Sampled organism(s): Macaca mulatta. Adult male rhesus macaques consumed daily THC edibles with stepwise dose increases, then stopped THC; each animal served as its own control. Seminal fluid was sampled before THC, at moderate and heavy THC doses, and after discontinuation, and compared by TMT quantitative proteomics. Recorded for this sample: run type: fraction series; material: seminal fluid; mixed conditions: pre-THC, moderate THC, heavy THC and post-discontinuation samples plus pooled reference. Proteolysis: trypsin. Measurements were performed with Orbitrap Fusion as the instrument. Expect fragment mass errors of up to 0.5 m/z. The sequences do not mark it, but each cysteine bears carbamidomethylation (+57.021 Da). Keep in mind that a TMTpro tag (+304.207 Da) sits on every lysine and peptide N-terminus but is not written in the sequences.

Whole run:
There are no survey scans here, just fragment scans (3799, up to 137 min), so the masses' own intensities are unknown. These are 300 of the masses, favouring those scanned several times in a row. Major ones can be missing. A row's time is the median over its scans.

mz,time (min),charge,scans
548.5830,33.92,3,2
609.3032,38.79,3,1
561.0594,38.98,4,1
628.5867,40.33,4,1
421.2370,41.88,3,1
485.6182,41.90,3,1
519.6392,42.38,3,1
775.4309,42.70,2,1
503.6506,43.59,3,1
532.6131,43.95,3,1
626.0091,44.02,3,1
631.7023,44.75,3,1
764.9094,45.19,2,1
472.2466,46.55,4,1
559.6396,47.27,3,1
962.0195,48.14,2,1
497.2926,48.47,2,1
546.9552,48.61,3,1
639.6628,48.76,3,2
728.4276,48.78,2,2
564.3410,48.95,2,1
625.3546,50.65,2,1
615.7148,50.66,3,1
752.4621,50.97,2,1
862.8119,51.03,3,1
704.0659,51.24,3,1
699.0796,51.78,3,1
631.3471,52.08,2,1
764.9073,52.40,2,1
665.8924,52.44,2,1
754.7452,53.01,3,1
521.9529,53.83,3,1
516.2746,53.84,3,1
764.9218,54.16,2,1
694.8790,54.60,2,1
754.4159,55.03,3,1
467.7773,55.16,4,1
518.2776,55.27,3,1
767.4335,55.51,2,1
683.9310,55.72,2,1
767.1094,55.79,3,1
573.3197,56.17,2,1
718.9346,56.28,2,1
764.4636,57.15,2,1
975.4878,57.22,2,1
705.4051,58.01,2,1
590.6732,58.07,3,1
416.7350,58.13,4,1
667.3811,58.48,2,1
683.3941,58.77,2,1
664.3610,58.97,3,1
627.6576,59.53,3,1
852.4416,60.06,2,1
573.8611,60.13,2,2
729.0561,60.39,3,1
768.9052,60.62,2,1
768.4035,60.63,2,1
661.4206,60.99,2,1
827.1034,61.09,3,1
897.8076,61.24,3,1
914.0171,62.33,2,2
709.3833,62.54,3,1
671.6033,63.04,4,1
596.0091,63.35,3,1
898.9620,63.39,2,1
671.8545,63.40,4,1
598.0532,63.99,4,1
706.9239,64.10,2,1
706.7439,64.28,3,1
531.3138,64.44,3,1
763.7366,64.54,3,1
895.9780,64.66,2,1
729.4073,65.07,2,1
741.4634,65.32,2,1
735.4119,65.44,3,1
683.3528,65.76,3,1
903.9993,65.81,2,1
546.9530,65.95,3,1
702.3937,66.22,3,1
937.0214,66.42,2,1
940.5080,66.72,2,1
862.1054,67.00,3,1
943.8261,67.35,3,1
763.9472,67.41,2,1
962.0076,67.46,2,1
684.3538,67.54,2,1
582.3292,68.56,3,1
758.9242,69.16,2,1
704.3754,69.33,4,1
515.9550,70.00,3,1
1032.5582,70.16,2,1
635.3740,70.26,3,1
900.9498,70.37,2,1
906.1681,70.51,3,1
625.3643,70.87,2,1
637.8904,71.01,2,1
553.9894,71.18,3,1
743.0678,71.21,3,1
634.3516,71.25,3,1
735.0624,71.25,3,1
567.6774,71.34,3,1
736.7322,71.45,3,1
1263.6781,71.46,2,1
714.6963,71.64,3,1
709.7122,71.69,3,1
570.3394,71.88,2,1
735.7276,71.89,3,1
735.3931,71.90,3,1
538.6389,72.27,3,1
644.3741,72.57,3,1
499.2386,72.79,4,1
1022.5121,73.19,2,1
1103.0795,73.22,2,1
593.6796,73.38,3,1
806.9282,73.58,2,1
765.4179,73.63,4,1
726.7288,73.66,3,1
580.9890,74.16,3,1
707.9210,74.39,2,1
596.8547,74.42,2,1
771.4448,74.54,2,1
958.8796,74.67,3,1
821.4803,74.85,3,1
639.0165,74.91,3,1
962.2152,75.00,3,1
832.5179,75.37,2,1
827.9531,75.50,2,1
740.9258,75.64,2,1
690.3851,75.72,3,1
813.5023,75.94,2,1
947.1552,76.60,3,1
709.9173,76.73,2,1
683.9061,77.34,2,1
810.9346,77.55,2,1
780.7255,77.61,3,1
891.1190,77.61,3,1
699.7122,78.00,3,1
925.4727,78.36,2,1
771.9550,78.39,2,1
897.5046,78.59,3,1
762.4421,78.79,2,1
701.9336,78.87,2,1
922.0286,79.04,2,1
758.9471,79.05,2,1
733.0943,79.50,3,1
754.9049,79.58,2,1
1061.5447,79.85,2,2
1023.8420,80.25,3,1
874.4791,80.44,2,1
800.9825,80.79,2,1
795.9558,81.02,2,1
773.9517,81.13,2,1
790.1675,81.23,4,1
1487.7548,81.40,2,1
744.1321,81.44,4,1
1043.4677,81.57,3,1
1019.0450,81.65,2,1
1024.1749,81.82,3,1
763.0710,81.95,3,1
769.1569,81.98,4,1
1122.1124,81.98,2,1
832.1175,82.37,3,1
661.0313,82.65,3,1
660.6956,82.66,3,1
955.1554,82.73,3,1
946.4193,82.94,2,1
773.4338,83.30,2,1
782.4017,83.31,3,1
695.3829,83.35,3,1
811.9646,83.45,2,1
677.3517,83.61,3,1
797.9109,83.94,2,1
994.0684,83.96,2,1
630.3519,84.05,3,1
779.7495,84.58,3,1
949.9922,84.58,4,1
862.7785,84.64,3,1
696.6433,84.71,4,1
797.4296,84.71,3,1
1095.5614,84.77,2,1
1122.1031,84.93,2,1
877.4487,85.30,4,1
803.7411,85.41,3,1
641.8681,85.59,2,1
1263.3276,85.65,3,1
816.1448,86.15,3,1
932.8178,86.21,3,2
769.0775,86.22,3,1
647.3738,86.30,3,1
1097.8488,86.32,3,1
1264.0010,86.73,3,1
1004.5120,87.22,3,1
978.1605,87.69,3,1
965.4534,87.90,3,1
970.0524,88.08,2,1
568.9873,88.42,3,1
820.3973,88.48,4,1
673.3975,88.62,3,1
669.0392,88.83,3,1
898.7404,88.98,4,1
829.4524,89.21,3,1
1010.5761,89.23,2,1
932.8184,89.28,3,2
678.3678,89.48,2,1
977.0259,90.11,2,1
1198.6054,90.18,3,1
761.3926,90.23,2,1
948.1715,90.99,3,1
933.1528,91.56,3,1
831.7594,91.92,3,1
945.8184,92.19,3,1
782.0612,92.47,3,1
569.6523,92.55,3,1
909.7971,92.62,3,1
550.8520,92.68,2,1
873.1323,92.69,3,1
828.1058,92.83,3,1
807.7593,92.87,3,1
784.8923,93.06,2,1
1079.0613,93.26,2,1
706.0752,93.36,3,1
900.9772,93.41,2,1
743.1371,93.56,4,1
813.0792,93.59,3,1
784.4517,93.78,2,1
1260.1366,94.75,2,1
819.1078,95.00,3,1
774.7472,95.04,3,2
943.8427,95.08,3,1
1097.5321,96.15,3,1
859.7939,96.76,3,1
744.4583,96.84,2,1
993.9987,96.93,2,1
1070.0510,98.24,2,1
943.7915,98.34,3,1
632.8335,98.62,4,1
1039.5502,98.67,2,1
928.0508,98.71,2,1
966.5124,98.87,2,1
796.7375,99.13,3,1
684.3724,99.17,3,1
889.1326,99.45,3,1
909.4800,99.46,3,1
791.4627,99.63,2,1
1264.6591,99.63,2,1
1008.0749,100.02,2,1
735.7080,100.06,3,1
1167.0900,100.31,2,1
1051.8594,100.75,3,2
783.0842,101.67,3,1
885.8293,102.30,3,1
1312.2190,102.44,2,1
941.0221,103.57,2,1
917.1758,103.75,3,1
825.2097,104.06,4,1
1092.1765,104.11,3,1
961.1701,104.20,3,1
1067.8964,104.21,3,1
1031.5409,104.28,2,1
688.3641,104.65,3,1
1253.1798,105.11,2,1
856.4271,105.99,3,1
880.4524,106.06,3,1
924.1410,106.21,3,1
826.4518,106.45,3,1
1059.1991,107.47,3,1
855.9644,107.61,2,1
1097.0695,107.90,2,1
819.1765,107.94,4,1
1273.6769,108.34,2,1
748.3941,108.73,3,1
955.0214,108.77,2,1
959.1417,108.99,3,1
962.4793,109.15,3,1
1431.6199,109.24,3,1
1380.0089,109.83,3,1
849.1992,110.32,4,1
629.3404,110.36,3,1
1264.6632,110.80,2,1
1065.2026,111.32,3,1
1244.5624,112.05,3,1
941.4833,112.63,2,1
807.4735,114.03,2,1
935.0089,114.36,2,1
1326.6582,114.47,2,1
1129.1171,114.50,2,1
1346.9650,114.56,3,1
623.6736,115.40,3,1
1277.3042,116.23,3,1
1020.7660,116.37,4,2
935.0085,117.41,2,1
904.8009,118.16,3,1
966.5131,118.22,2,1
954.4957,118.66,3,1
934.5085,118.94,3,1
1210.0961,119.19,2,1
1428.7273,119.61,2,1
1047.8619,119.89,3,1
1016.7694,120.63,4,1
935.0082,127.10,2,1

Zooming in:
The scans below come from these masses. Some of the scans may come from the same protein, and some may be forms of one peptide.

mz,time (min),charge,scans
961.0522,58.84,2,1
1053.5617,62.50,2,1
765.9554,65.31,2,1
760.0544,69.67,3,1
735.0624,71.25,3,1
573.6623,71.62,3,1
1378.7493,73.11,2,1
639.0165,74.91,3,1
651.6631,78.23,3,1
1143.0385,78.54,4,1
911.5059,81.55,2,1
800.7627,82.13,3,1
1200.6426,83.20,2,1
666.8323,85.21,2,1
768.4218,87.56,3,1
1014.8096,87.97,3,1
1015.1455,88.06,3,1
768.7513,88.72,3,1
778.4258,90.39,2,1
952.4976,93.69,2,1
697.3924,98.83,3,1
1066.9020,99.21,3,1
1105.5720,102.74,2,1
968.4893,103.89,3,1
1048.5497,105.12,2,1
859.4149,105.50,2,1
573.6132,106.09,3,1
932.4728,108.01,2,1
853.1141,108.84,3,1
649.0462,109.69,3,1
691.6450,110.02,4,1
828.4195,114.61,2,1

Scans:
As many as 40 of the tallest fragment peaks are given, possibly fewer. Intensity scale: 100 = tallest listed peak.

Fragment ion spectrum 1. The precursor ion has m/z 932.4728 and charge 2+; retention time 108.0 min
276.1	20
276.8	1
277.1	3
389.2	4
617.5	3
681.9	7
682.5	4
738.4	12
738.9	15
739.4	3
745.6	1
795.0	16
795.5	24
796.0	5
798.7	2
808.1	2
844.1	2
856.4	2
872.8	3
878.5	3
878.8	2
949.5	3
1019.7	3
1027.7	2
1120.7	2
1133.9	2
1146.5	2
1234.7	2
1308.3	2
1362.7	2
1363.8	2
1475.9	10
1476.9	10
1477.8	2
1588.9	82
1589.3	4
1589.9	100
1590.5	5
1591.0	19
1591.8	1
Peak identities: 276.1 (y2), 389.2 (y3), 878.5 (b4), 1120.7 (b7), 1362.7 (b9), 1475.9 (b10), 1588.9 (b11), 1363.8 (b9+i), 1476.9 (b10+i)
Top hit: VWQCGGQLEIIPC (confident, 99%)

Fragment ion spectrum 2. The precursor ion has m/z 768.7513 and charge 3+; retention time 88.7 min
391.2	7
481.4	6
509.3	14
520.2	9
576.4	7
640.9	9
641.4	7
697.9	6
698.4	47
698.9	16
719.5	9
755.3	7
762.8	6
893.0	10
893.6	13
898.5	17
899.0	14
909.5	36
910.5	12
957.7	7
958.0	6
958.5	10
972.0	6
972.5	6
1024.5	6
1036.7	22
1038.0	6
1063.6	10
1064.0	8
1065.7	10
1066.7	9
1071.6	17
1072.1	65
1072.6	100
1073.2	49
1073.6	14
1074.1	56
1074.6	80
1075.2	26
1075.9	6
Peak identities: 391.2 (y3), 520.2 (y4), 909.5 (y7), 1024.5 (y8), 898.5 (y12(2+)), 972.0 (y13(2+)), 509.3 (b2), 719.5 (b4), 576.4 (b5(2+)), 640.9 (b6(2+)), 698.4 (b7(2+)), 893.0 (b10(2+)), 957.7 (b11(2+)), 1065.7 (b13(2+)), 481.4 (a2), 910.5 (y7+i)
Top hit: GFPIKEDFLEQ[+0.9840]SER (confident, 98%)

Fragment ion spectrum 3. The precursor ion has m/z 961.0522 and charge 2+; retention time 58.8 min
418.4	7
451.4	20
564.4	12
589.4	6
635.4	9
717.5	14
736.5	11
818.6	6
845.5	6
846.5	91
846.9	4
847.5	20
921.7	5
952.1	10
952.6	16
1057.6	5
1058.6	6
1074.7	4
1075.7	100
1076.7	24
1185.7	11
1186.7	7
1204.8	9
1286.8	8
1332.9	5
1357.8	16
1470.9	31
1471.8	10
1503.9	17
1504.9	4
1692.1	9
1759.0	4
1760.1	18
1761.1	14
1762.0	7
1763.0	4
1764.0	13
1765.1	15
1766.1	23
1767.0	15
Peak identities: 451.4 (y1), 564.4 (y2), 635.4 (y3), 736.5 (y4), 921.7 (y6), 1075.7 (y8), 1204.8 (y9), 1332.9 (y10), 1503.9 (y12), 418.4 (b1), 589.4 (b3), 717.5 (b4), 846.5 (b5), 1057.6 (b8), 1185.7 (b9), 1286.8 (b10), 1357.8 (b11), 1470.9 (b12), 1058.6 (y8-17), 818.6 (a5), 952.1 (parent-18(2+)), 1076.7 (y8+i), 1471.8 (b12+i), 1504.9 (y12+i)
Top hit: LGNQEPGGQTALK (confident, 99%)

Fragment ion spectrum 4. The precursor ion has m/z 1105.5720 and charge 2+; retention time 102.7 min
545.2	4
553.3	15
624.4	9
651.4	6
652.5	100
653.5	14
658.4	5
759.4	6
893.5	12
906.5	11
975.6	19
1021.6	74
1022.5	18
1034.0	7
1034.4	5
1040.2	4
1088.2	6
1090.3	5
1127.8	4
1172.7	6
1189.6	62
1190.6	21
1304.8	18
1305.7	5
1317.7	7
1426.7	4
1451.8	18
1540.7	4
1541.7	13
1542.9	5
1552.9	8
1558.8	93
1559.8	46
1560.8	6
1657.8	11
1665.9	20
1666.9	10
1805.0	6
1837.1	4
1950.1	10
Peak identities: 545.2 (y5), 658.4 (y6), 759.4 (y7), 906.5 (y8), 1189.6 (y11), 1317.7 (y12), 1558.8 (y15), 1657.8 (y16), 1805.0 (y17), 553.3 (b2), 652.5 (b3), 893.5 (b6), 1021.6 (b7), 1304.8 (b10), 1451.8 (b11), 1552.9 (b12), 1665.9 (b13), 1837.1 (b15), 1950.1 (b16), 1172.7 (y11-17), 1540.7 (y15-18), 1541.7 (y15-17), 624.4 (a3), 653.5 (b3+i), 1022.5 (b7+i), 1190.6 (y11+i), 1305.7 (b10+i), 1542.9 (y15-17+i), 1559.8 (y15+i), 1666.9 (b13+i)
Top hit: TFVPGSQPGEFTLGNIQN (confident, 99%)

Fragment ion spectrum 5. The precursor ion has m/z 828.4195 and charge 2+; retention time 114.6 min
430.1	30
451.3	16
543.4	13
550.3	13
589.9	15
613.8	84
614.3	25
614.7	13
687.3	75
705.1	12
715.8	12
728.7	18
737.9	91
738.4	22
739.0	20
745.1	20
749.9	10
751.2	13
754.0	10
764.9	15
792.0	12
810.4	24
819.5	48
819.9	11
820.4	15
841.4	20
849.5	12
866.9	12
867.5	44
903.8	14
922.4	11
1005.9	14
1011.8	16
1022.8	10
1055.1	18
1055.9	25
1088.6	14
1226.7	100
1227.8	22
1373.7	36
Peak identities: 430.1 (y3), 543.4 (y4), 867.5 (b5), 1226.7 (b8), 1373.7 (b9), 849.5 (b5-18), 819.5 (parent-18(2+)), 1227.8 (b8+i)
Top hit: LGYTQDMIFTY (confident, 99%)

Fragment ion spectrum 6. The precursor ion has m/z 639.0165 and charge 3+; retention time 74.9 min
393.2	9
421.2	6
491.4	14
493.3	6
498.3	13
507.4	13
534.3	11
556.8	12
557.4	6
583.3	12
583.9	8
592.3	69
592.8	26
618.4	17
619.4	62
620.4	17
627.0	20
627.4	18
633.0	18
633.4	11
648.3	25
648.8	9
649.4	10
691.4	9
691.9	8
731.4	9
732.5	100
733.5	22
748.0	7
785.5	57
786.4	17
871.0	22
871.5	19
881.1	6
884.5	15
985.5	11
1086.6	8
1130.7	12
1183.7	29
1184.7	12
Peak identities: 421.2 (y3), 534.3 (y4), 648.3 (y5), 785.5 (y6), 393.2 (y6(2+)), 884.5 (y7), 985.5 (y8), 493.3 (y8(2+)), 1086.6 (y9), 1183.7 (y10), 592.3 (y10(2+)), 648.8 (y11(2+)), 491.4 (b2), 619.4 (b3), 732.5 (b4), 1130.7 (b8), 691.4 (b10(2+)), 748.0 (b11(2+)), 871.0 (b13(2+)), 583.3 (y10-18(2+)), 507.4 (b7-18(2+)), 633.0 (parent-18(3+)), 620.4 (b3+i), 733.5 (b4+i), 786.4 (y6+i), 1184.7 (y10+i)
Top hit: SVQLPTTVHNIMDR (confident, 99%)

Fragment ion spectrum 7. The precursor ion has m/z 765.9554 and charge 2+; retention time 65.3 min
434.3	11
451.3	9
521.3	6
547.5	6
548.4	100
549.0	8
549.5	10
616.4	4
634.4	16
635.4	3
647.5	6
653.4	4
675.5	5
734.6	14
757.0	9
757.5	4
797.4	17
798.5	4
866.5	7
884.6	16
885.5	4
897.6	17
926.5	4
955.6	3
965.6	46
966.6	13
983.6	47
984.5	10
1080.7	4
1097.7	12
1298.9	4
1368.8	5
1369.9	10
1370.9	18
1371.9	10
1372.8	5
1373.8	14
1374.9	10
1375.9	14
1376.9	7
Peak identities: 451.3 (y1), 548.4 (y2), 647.5 (y3), 734.6 (y4), 897.6 (y5), 1097.7 (y7), 434.3 (b1), 521.3 (b2), 634.4 (b3), 797.4 (b4), 884.6 (b5), 983.6 (b6), 616.4 (b3-18), 866.5 (b5-18), 965.6 (b6-18), 955.6 (a6), 757.0 (parent-18(2+)), 635.4 (b3+i), 798.5 (b4+i), 885.5 (b5+i), 966.6 (b6-18+i), 984.5 (b6+i)
Top hit: ESIYSVPK (confident, 99%)

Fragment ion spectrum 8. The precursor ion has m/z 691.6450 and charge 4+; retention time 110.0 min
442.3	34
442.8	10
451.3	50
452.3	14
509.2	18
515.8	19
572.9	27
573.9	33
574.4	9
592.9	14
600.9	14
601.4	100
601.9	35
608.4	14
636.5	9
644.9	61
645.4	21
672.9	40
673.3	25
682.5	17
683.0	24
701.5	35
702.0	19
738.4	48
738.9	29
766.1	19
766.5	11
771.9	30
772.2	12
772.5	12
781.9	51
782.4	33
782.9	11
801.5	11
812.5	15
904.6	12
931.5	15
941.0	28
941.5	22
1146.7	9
Peak identities: 451.3 (y1), 442.3 (y2(2+)), 515.8 (y3(2+)), 572.9 (y4(2+)), 601.4 (y5(2+)), 644.9 (y6(2+)), 701.5 (y7(2+)), 766.1 (y8(2+)), 904.6 (b5), 1146.7 (b7), 738.4 (b10(2+)), 781.9 (b11(2+)), 941.0 (b14(2+)), 608.4 (b8-18(2+)), 672.9 (b9-18(2+)), 452.3 (y1+i)
Top hit: ELEEVLESELSGNFKK (confident, 99%)

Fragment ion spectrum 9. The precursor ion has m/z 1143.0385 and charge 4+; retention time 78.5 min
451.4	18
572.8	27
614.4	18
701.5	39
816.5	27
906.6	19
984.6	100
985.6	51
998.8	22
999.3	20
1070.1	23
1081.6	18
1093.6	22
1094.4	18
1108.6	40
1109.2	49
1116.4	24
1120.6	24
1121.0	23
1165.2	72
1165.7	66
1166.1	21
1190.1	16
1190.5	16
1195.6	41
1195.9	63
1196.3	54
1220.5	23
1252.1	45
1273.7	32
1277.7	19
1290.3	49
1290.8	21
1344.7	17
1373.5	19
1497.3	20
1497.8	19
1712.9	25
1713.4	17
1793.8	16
Peak identities: 451.4 (y1), 614.4 (y2), 701.5 (y3), 816.5 (y4), 984.6 (y6), 572.8 (y7(2+)), 1273.7 (y8), 1344.7 (y9), 1120.6 (y17(2+)), 906.6 (b10(2+)), 1108.6 (b13(2+)), 1165.2 (b14(2+)), 1497.3 (b19(2+)), 1712.9 (b24(2+)), 1195.9 (b25(3+)), 1290.3 (b28(3+)), 1373.5 (b30(3+)), 998.8 (b19(3+) or y15-18(2+)), 985.6 (y6+i)
Top hit: KGFLCRPTQDECDLPEYCDGSSAECPADSYK picked at isotope +1 (possible, 40%)

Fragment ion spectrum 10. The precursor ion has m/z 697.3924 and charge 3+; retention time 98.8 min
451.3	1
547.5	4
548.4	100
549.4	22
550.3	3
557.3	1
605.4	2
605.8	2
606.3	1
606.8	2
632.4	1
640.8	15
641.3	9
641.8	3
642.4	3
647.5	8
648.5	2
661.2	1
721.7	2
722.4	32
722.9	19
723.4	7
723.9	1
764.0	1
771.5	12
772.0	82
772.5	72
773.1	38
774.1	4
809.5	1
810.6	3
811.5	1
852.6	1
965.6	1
Peak identities: no assignments
Top hit: not identified

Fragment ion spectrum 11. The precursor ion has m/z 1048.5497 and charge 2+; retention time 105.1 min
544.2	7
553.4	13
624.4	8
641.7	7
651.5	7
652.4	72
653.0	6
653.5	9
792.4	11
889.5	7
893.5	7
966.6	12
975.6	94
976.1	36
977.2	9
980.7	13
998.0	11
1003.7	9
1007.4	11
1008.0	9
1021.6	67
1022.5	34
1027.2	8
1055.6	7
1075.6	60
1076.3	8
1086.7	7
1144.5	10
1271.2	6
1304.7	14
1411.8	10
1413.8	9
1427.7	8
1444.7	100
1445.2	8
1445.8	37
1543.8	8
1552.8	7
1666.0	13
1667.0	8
Compared with scan 4, the neutral mass is about 114.04 Da lighter. Recurring here: that scan's b2, b3, b6, b7, b10, b12 and b13. Shifted by that mass: that scan's y6 to 544.2 (y5 here), y8 to 792.4 (y7 here), y11 to 1075.6 (y10 here), y15 to 1444.7 (y14 here), y16 to 1543.8 (y15 here).
Peak identities: 544.2 (y5), 792.4 (y7), 1075.6 (y10), 1444.7 (y14), 1543.8 (y15), 553.4 (b2), 652.4 (b3), 893.5 (b6), 1021.6 (b7), 1304.7 (b10), 1552.8 (b12), 1666.0 (b13), 1427.7 (y14-17), 1003.7 (b7-18), 624.4 (a3), 1022.5 (b7+i), 1667.0 (b13+i)
Top hit: TFVPGSQPGEFTLGNIQ (probable, 90%)

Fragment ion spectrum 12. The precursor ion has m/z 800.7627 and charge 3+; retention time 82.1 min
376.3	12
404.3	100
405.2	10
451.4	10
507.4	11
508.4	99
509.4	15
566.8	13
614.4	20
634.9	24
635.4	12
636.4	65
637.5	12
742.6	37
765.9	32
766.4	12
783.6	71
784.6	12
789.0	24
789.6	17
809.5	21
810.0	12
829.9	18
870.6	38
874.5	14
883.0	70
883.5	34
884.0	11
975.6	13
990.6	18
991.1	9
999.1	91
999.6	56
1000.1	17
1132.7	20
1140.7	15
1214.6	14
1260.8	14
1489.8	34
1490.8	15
Peak identities: 451.4 (y1), 508.4 (y2), 636.4 (y3), 783.6 (y4), 1140.7 (y7), 634.9 (y8(2+)), 765.9 (y10(2+)), 829.9 (y11(2+)), 999.1 (y14(2+)), 404.3 (b1), 614.4 (b3), 742.6 (b4), 870.6 (b5), 1132.7 (b7), 566.8 (b7(2+)), 1260.8 (b8), 1489.8 (b10), 809.5 (b11(2+)), 883.0 (b12(2+)), 975.6 (b14(2+)), 376.3 (a1), 405.2 (b1+i), 509.4 (y2+i), 637.5 (y3+i), 784.6 (y4+i), 1490.8 (b10+i)
Top hit: VPLQQN[+0.9840]FQDNQFQGK (probable, 85%); alternatively VPLQQNFQ[+0.9840]DNQFQGK (unlikely, 5%)

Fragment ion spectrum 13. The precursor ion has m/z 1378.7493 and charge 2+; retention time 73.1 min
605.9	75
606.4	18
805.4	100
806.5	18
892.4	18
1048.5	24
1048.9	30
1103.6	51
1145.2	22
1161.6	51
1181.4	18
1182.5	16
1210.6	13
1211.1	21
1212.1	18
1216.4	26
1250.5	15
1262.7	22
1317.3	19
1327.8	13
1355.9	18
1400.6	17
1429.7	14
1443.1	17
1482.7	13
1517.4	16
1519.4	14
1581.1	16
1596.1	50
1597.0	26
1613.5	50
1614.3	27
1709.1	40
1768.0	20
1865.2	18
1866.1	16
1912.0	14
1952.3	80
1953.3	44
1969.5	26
Peak identities: 1048.9 (y6), 1596.1 (y8), 1768.0 (y10), 1865.2 (y11), 1952.3 (y12), 805.4 (b4), 892.4 (b5), 1161.6 (b8), 1709.1 (b10), 806.5 (b4+i), 1597.0 (y8+i), 1866.1 (y11+i), 1953.3 (y12+i)
Top hit: EQQDSPGDKDFLHSLK (probable, 90%)

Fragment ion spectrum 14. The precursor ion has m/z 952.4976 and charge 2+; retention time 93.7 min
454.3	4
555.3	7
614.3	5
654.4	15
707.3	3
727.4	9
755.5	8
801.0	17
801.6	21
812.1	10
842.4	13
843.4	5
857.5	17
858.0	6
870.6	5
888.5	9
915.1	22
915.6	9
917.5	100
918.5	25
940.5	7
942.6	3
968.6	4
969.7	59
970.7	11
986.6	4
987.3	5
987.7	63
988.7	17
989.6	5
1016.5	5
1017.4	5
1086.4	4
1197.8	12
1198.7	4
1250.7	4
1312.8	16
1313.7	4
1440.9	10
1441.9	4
Peak identities: 707.3 (y6), 917.5 (y8), 1016.5 (y9), 1250.7 (y11), 555.3 (b2), 654.4 (b3), 801.6 (b4), 888.5 (b5), 987.7 (b6), 1197.8 (b8), 1312.8 (b9), 1440.9 (b10), 801.0 (b11(2+)), 857.5 (b12(2+)), 915.1 (b13(2+)), 870.6 (b5-18), 969.7 (b6-18), 918.5 (y8+i), 970.7 (b6-18+i), 988.7 (b6+i), 1198.7 (b8+i), 1313.7 (b9+i), 1441.9 (b10+i)
Top hit: HIVFSVPIDQCIDG (confident, 99%)

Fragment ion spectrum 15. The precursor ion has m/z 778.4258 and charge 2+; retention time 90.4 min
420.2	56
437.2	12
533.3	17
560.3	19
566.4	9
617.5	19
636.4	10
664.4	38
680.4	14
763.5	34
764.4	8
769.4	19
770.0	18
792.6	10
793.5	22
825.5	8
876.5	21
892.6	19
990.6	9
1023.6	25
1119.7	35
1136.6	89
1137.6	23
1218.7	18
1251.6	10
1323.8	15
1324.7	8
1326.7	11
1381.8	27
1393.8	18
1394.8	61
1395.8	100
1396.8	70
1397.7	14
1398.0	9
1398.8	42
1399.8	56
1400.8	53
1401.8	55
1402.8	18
Peak identities: 437.2 (y3), 566.4 (y4), 680.4 (y5), 793.5 (y6), 892.6 (y7), 1023.6 (y8), 1136.6 (y9), 420.2 (b1), 533.3 (b2), 664.4 (b3), 763.5 (b4), 876.5 (b5), 990.6 (b6), 1119.7 (b7), 1218.7 (b8), 1381.8 (b9), 636.4 (a3), 769.4 (parent-18(2+)), 764.4 (b4+i), 1137.6 (y9+i)
Top hit: DLMVLNEVYR (confident, 99%)

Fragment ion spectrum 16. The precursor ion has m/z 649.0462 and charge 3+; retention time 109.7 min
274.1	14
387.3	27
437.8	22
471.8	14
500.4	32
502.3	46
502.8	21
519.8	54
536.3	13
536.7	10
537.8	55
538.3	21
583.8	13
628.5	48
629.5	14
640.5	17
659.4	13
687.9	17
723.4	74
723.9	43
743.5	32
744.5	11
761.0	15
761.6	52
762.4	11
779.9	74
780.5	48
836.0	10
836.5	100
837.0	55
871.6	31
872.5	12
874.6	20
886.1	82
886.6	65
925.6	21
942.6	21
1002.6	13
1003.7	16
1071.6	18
Peak identities: 274.1 (y2), 387.3 (y3), 500.4 (y4), 628.5 (y6), 743.5 (y7), 871.6 (y8), 942.6 (y9), 471.8 (y9(2+)), 1071.6 (y10), 536.3 (y10(2+)), 761.6 (b4), 874.6 (b5), 1003.7 (b6), 537.8 (b7(2+)), 659.4 (b9(2+)), 687.9 (b10(2+)), 723.4 (b11(2+)), 779.9 (b12(2+)), 836.5 (b13(2+)), 886.1 (b14(2+)), 925.6 (y9-17), 640.5 (y12-18(2+)), 629.5 (y6+i), 744.5 (y7+i), 762.4 (b4+i), 872.5 (y8+i)
Top hit: LTELLEAQDGALLVR (confident, 99%)

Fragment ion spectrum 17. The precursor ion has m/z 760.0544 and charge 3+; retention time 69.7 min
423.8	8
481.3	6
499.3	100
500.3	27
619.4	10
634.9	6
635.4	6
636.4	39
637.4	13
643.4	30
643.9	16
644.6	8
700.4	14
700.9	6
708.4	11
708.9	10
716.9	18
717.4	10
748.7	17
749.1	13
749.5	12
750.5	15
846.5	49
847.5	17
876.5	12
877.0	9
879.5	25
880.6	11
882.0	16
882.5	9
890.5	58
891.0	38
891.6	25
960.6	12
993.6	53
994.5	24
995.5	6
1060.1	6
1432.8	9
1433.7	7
Peak identities: 499.3 (y4), 636.4 (y5), 749.5 (y6), 846.5 (y7), 423.8 (y7(2+)), 960.6 (y8), 643.4 (y11(2+)), 700.4 (y12(2+)), 619.4 (b2), 750.5 (b3), 879.5 (b4), 993.6 (b5), 1432.8 (b9), 716.9 (b9(2+)), 890.5 (b12(2+)), 500.3 (y4+i), 637.4 (y5+i), 847.5 (y7+i), 880.6 (b4+i), 994.5 (b5+i), 1433.7 (b9+i)
Top hit: QWMENPNNNPIHPNLR (confident, 99%)

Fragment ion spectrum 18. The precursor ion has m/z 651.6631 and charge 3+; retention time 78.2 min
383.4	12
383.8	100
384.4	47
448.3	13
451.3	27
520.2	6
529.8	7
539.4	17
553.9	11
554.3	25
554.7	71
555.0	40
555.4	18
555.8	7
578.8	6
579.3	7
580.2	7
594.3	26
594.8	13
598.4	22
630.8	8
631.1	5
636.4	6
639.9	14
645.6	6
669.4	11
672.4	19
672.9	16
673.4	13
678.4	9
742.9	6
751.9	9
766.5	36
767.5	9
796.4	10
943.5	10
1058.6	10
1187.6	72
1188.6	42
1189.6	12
Peak identities: 451.3 (y1), 598.4 (y2), 669.4 (y3), 766.5 (y4), 383.8 (y4(2+)), 448.3 (y5(2+)), 579.3 (y7(2+)), 539.4 (b2), 636.4 (b3), 796.4 (b4), 943.5 (b5), 1058.6 (b6), 529.8 (b6(2+)), 1187.6 (b7), 594.3 (b7(2+)), 678.4 (b9(2+)), 751.9 (b10(2+)), 742.9 (b10-18(2+)), 645.6 (parent-18(3+)), 767.5 (y4+i), 1188.6 (b7+i)
Top hit: SFPCFDEPAM[+15.9949]K (confident, 99%)

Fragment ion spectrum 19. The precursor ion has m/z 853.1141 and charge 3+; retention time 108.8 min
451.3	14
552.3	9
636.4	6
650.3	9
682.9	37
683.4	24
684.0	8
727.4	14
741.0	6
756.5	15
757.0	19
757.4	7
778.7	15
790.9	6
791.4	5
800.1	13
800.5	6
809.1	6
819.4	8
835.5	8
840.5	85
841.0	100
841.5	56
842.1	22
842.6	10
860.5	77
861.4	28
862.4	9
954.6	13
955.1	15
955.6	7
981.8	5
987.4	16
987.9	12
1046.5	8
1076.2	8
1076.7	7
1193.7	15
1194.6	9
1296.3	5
Peak identities: 650.3 (y5), 860.5 (y7), 1046.5 (y9), 1193.7 (y10), 682.9 (b10(2+)), 756.5 (b11(2+)), 800.1 (b12(2+)), 954.6 (b15(2+)), 1076.2 (b17(2+)), 790.9 (b12-18(2+)), 840.5 (b13-18(2+)), 861.4 (y7+i), 1194.6 (y10+i)
Top hit: SLGLPENHIVFSVPIDQCID (probable, 90%)

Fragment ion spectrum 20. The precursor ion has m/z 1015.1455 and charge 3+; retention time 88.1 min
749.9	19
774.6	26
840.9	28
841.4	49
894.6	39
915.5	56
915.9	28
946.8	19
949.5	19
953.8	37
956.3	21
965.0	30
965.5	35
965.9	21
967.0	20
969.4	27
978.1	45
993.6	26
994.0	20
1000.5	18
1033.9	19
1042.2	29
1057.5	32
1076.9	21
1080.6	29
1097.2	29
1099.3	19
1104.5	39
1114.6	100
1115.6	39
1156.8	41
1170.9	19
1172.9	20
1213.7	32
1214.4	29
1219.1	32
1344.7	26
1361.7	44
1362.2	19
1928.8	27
Peak identities: 894.6 (y7), 1057.5 (y8), 1114.6 (y9), 1213.7 (y10), 1344.7 (y11), 774.6 (b5), 749.9 (b11(2+)), 915.5 (b14(2+)), 1928.8 (b15), 965.5 (b15(2+)), 993.6 (b16(2+)), 1219.1 (b19(2+)), 840.9 (b13-18(2+)), 956.3 (b15-18(2+)), 1115.6 (y9+i)
Top hit: AAQAQGQSCEYSLMVGYQCGQVFR picked at isotope +1 (probable, 90%)

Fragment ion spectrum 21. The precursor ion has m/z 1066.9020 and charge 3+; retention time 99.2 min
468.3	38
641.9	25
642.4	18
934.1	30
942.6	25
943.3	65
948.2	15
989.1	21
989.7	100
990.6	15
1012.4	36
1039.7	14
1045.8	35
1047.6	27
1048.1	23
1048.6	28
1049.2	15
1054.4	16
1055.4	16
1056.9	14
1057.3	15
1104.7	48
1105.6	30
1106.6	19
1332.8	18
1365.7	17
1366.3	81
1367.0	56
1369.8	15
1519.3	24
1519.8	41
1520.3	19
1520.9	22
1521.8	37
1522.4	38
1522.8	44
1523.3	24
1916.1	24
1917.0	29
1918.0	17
Peak identities: 1104.7 (y9), 1332.8 (y11), 1366.3 (y21(2+)), 468.3 (b1), 641.9 (b6(2+)), 934.1 (b11(2+)), 1048.1 (b13(2+)), 1105.6 (y9+i)
Top hit: YPALTKPEN[+0.9840]QDIDWTLLEGETR (unlikely, 30%); alternatively YPALTKPENQ[+0.9840]DIDWTLLEGETR (unlikely, 15%); alternatively YPALTKPENQDIDWTLLEGETR picked at isotope +1 (unlikely, 10%)

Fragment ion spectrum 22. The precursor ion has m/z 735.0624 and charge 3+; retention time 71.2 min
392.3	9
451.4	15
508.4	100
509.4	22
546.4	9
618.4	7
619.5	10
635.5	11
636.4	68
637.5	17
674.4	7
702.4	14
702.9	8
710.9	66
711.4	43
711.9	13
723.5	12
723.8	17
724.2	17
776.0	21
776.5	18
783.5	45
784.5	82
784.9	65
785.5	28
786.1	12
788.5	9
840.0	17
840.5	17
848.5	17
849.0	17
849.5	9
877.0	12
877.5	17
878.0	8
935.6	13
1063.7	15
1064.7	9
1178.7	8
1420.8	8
Against scan 12, the neutral mass is about 197.10 Da lighter. Shared peaks include scan 12's y1, y2, y3 and y4. Moved by the same mass, divided by the ion's charge: that scan's b7 to 935.6 (b5 here), b8 to 1063.7 (b6 here), b11(2+) to 710.9 (b9(2+) here), b12(2+) to 784.5 (b10(2+) here), b14(2+) to 877.0 (b12(2+) here).
Peak identities: 451.4 (y1), 508.4 (y2), 636.4 (y3), 783.5 (y4), 392.3 (y4(2+)), 546.4 (b2), 674.4 (b3), 788.5 (b4), 935.6 (b5), 1063.7 (b6), 1178.7 (b7), 1420.8 (b9), 710.9 (b9(2+)), 784.5 (b10(2+)), 848.5 (b11(2+)), 877.0 (b12(2+)), 618.4 (y3-18), 619.5 (y3-17), 509.4 (y2+i), 637.5 (y3+i), 1064.7 (b6+i)
Top hit: LQQNFQDNQFQGK (confident, 99%)

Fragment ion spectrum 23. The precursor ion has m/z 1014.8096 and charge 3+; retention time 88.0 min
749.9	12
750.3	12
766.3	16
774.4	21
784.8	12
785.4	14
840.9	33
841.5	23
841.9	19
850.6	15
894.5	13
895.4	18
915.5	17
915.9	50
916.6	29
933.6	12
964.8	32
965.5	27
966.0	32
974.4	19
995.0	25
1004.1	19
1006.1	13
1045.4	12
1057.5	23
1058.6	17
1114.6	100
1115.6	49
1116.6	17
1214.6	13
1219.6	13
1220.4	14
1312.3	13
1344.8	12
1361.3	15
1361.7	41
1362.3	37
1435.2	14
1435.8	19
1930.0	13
Peak identities: 766.3 (y6), 894.5 (y7), 1057.5 (y8), 1114.6 (y9), 1344.8 (y11), 774.4 (b5), 749.9 (b11(2+)), 915.5 (b14(2+)), 964.8 (b15(2+)), 1361.3 (b22(2+)), 840.9 (b13-18(2+)), 1058.6 (y8+i), 1115.6 (y9+i)
Top hit: AAQAQGQSCEYSLMVGYQCGQVFR (probable, 90%)

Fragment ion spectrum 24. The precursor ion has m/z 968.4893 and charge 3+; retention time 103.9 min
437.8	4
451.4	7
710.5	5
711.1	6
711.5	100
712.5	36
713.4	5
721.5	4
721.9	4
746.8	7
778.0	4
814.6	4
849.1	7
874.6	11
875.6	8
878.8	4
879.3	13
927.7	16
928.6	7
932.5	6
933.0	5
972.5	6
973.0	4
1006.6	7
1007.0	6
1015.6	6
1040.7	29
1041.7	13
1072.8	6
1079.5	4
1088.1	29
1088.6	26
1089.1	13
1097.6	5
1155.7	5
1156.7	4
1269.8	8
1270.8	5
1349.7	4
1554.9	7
Peak identities: 451.4 (y1), 711.5 (y3), 874.6 (y4), 437.8 (y4(2+)), 1349.7 (y9), 932.5 (y14(2+)), 814.6 (b4), 1040.7 (b6), 1155.7 (b7), 1269.8 (b8), 721.5 (b10(2+)), 1554.9 (b11), 778.0 (b11(2+)), 879.3 (b13(2+)), 1006.6 (b16-18(2+)), 1088.1 (b17-18(2+)), 927.7 (b5 or b14-18(2+)), 712.5 (y3+i), 875.6 (y4+i), 1041.7 (b6+i), 1156.7 (b7+i), 1270.8 (b8+i)
Top hit: AFQYIIDNN[+0.9840]GIDSDASYPYK (likely, 65%); alternatively AFQYIIDN[+0.9840]NGIDSDASYPYK (unlikely, 20%)

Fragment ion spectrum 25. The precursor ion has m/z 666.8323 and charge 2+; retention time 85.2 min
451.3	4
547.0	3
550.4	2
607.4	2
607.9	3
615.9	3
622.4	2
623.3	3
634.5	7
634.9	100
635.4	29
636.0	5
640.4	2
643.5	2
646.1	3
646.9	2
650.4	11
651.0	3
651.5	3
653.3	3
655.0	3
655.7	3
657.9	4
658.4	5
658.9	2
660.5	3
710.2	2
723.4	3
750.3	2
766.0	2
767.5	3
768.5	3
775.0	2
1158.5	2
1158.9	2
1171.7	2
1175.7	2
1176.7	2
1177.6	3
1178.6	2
Peak identities: 768.5 (y6), 1158.5 (b7), 750.3 (y6-18), 657.9 (parent-18(2+))
Top hit: LFM[+15.9949]EMADR (possible, 45%); alternatively LFMEM[+15.9949]ADR (possible, 45%)

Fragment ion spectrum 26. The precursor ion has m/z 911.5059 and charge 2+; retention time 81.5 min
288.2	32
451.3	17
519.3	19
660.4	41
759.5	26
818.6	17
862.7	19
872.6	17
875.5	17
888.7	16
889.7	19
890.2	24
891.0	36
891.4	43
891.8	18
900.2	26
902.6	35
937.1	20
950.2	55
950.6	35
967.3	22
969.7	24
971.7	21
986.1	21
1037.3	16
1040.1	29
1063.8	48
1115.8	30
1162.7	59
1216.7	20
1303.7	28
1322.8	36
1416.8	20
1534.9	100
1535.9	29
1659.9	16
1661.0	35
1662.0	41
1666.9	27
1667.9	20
Peak identities: 288.2 (y2), 660.4 (y5), 759.5 (y6), 872.6 (y7), 971.7 (y8), 1115.8 (y10), 1216.7 (y11), 1303.7 (y12), 1416.8 (y13), 519.3 (b2), 950.6 (b7), 1063.8 (b8), 1162.7 (b9), 1322.8 (b10), 1534.9 (b12), 902.6 (parent-18(2+)), 1535.9 (b12+i)
Top hit: TLSTSGVLVCPDLR (confident, 99%)

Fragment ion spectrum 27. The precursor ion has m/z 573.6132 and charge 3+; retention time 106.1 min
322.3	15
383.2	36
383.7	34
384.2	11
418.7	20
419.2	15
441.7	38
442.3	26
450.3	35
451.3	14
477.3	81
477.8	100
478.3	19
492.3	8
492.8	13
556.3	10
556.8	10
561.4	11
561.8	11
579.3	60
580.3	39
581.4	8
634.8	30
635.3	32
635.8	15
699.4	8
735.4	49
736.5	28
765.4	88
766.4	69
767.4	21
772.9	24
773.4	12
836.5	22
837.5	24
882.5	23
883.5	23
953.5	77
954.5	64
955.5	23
Peak identities: 322.3 (y2), 450.3 (y3), 579.3 (y4), 765.4 (y5), 383.2 (y5(2+)), 836.5 (y6), 418.7 (y6(2+)), 492.3 (y7(2+)), 735.4 (b3), 882.5 (b4), 953.5 (b5), 477.3 (b5(2+)), 634.8 (b7(2+)), 561.4 (y4-18 or b6-18(2+)), 451.3 (y3+i), 736.5 (b3+i)
Top hit: EWDFAWEQFR picked at isotope +1 (probable, 85%)

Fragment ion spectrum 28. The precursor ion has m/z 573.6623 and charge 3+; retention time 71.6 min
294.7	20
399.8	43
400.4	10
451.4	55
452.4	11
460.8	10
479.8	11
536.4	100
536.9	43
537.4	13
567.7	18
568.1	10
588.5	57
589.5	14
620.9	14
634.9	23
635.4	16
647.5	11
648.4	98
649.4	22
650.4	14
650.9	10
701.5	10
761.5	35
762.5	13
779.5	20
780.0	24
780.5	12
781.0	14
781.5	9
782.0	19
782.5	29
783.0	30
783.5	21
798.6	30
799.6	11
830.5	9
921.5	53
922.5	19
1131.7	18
Peak identities: 451.4 (y1), 588.5 (y2), 701.5 (y3), 798.6 (y4), 399.8 (y4(2+)), 479.8 (y5(2+)), 536.4 (y6(2+)), 648.4 (b3), 761.5 (b4), 921.5 (b5), 1131.7 (b7), 634.9 (b8(2+)), 567.7 (parent-18(3+)), 452.4 (y1+i), 589.5 (y2+i), 649.4 (b3+i), 762.5 (b4+i), 799.6 (y4+i), 922.5 (b5+i)
Top hit: DLDICPLHK (confident, 99%)

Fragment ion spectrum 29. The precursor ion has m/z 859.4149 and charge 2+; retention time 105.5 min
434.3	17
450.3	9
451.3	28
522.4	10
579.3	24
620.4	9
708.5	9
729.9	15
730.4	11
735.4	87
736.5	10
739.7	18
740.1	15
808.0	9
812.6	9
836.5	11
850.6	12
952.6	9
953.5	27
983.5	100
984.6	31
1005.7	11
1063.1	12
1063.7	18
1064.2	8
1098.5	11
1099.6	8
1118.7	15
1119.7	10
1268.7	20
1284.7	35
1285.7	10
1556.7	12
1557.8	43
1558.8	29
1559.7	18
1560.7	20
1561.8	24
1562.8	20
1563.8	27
Peak identities: 450.3 (y3), 579.3 (y4), 836.5 (y6), 983.5 (y7), 1098.5 (y8), 1284.7 (y9), 434.3 (b1), 620.4 (b2), 735.4 (b3), 953.5 (b5), 1268.7 (b7), 850.6 (parent-18(2+)), 736.5 (b3+i), 984.6 (y7+i), 1099.6 (y8+i), 1285.7 (y9+i)
Top hit: EWDFAWEQFR (confident, 99%)

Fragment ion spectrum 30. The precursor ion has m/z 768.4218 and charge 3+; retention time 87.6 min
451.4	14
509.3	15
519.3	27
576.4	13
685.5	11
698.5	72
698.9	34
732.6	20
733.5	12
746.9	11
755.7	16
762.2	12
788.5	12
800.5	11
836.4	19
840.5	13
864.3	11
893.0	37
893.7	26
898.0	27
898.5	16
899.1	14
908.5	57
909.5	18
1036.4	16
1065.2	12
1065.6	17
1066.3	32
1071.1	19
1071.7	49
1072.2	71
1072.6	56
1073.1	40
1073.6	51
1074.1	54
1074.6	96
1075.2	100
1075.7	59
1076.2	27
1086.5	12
Relative to scan 2, the neutral mass is about 0.99 Da lighter. Recurring here: scan 2's b2, b5(2+), b7(2+), b10(2+) and y12(2+).
Peak identities: 519.3 (y4), 908.5 (y7), 898.0 (y12(2+)), 509.3 (b2), 576.4 (b5(2+)), 698.5 (b7(2+)), 893.0 (b10(2+)), 1065.2 (b13(2+)), 909.5 (y7+i)
Top hit: GFPIKEDFLEQSER (probable, 90%)

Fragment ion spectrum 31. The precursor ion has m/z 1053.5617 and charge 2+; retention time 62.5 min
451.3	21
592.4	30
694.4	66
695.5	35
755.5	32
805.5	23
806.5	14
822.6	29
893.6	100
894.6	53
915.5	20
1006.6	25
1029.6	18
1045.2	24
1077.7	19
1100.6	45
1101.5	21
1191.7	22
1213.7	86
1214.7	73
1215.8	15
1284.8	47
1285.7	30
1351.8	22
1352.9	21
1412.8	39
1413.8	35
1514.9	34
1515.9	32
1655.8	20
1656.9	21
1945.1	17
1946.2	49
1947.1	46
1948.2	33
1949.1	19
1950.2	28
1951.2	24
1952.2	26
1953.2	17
Peak identities: 451.3 (y1), 694.4 (y4), 822.6 (y5), 893.6 (y6), 1006.6 (y7), 1077.7 (y8), 1191.7 (y9), 1351.8 (y10), 1514.9 (y11), 592.4 (b3), 755.5 (b4), 915.5 (b5), 1029.6 (b6), 1100.6 (b7), 1213.7 (b8), 1284.8 (b9), 1412.8 (b10), 1655.8 (b13), 805.5 (y5-17), 695.5 (y4+i), 806.5 (y5-17+i), 894.6 (y6+i), 1101.5 (b7+i), 1214.7 (b8+i), 1285.7 (b9+i), 1352.9 (y10+i), 1413.8 (b10+i), 1515.9 (y11+i), 1656.9 (b13+i)
Top hit: STVYCNAIAQGGEK (confident, 99%)

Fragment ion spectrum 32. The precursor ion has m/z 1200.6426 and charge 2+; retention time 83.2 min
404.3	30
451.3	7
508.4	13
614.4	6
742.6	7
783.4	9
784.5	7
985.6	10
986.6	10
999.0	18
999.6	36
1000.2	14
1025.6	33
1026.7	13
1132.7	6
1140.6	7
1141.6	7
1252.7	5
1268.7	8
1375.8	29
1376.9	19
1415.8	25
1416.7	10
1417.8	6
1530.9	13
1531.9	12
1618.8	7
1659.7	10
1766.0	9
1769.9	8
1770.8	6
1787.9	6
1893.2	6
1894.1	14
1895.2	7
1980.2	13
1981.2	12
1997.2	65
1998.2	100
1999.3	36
The same neutral mass as scan 12, in a different charge state. Shared peaks include that scan's b3, b4, b7, y1, y2, y4, y7 and y14(2+).
Peak identities: 451.3 (y1), 508.4 (y2), 783.4 (y4), 1025.6 (y6), 1140.6 (y7), 1268.7 (y8), 1415.8 (y9), 1530.9 (y10), 1997.2 (y14), 999.0 (y14(2+)), 404.3 (b1), 614.4 (b3), 742.6 (b4), 985.6 (b6), 1132.7 (b7), 1375.8 (b9), 1769.9 (y12-17), 1026.7 (y6+i), 1141.6 (y7+i), 1376.9 (b9+i), 1416.7 (y9+i), 1531.9 (y10+i), 1770.8 (y12-17+i)
Top hit: VPLQQN[+0.9840]FQDNQFQGK (probable, 90%); alternatively VPLQQ[+0.9840]NFQDNQFQGK (unlikely, 5%)

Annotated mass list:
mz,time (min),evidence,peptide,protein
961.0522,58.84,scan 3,LGNQEPGGQTALK,SERPINF2
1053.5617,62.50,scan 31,STVYCNAIAQGGEK,ANPEP
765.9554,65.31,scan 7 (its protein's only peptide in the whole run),ESIYSVPK,SPATA33 (rests on one peptide)
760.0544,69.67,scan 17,QWMENPNNNPIHPNLR,ANPEP
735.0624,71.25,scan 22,LQQNFQDNQFQGK,LCN2
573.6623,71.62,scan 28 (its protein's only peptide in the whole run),DLDICPLHK,Plasma kallikrein-like protein 4 (G7NPW3) (rests on one peptide)
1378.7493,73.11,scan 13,EQQDSPGDKDFLHSLK,SERPINF2
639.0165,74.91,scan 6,SVQLPTTVHNIMDR,ANPEP
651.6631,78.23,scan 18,SFPCFDEPAM[+15.9949]K,ANPEP
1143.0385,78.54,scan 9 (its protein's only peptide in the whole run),KGFLCRPTQDECDLPEYCDGSSAECPADSYK picked at isotope +1 (only a guess),"ADAM1, if the peptide is right (rests on one peptide)"
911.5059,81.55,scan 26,TLSTSGVLVCPDLR,Interleukin-1 receptor type 2 (A0A8J8XTE9)
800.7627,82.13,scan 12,VPLQQN[+0.9840]FQDNQFQGK (site uncertain),LCN2
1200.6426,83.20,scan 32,VPLQQN[+0.9840]FQDNQFQGK (site uncertain),LCN2
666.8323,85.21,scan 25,LFM[+15.9949]EMADR (site uncertain),Alpha-galactosidase (G7N431)
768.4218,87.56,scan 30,GFPIKEDFLEQSER,SERPINF2
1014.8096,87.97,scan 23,AAQAQGQSCEYSLMVGYQCGQVFR,FBLN1
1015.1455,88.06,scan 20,AAQAQGQSCEYSLMVGYQCGQVFR picked at isotope +1,FBLN1
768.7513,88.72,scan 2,GFPIKEDFLEQ[+0.9840]SER,SERPINF2
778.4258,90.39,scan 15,DLMVLNEVYR,ANPEP
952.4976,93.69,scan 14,HIVFSVPIDQCIDG,LCN2
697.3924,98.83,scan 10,unlabelled,-
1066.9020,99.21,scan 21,YPALTKPEN[+0.9840]QDIDWTLLEGETR (only a guess),"PLS3, if the peptide is right"
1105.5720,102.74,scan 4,TFVPGSQPGEFTLGNIQN,LCN2
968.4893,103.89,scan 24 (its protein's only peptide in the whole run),AFQYIIDNN[+0.9840]GIDSDASYPYK (site uncertain),CTSS (rests on one peptide)
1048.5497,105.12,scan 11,TFVPGSQPGEFTLGNIQ,LCN2
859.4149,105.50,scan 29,EWDFAWEQFR,ANPEP
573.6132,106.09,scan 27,EWDFAWEQFR picked at isotope +1,ANPEP
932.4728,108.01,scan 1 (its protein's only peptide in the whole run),VWQCGGQLEIIPC,GALNT6 (rests on one peptide)
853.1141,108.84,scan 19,SLGLPENHIVFSVPIDQCID,LCN2
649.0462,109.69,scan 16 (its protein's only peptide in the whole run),LTELLEAQDGALLVR,TNFRSF6B (rests on one peptide)
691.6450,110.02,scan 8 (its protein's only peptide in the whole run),ELEEVLESELSGNFKK,ANXA13 (rests on one peptide)
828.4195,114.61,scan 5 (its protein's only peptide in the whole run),LGYTQDMIFTY,CYB5R2 (rests on one peptide)

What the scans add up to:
- Scans 2, 3, 13 and 30: 3 peptides of Serpin family F member 2 (SERPINF2, F7BTD3). These scans cover residues 155-167, 274-287 and 549-564 of its 594 residues.
- Scans 4, 11, 12, 14, 19, 22 and 32: 6 peptides of Lipocalin 2 (LCN2, H9H4D4). These scans cover residues 75-89, 141-158 and 217-237 of its 237 residues.
- Scans 6, 15, 17, 18, 27, 29 and 31: 6 peptides of Aminopeptidase (ANPEP, F6VKN1). These scans cover residues 221-231, 432-441, 528-541 and 777-816 of its 966 residues.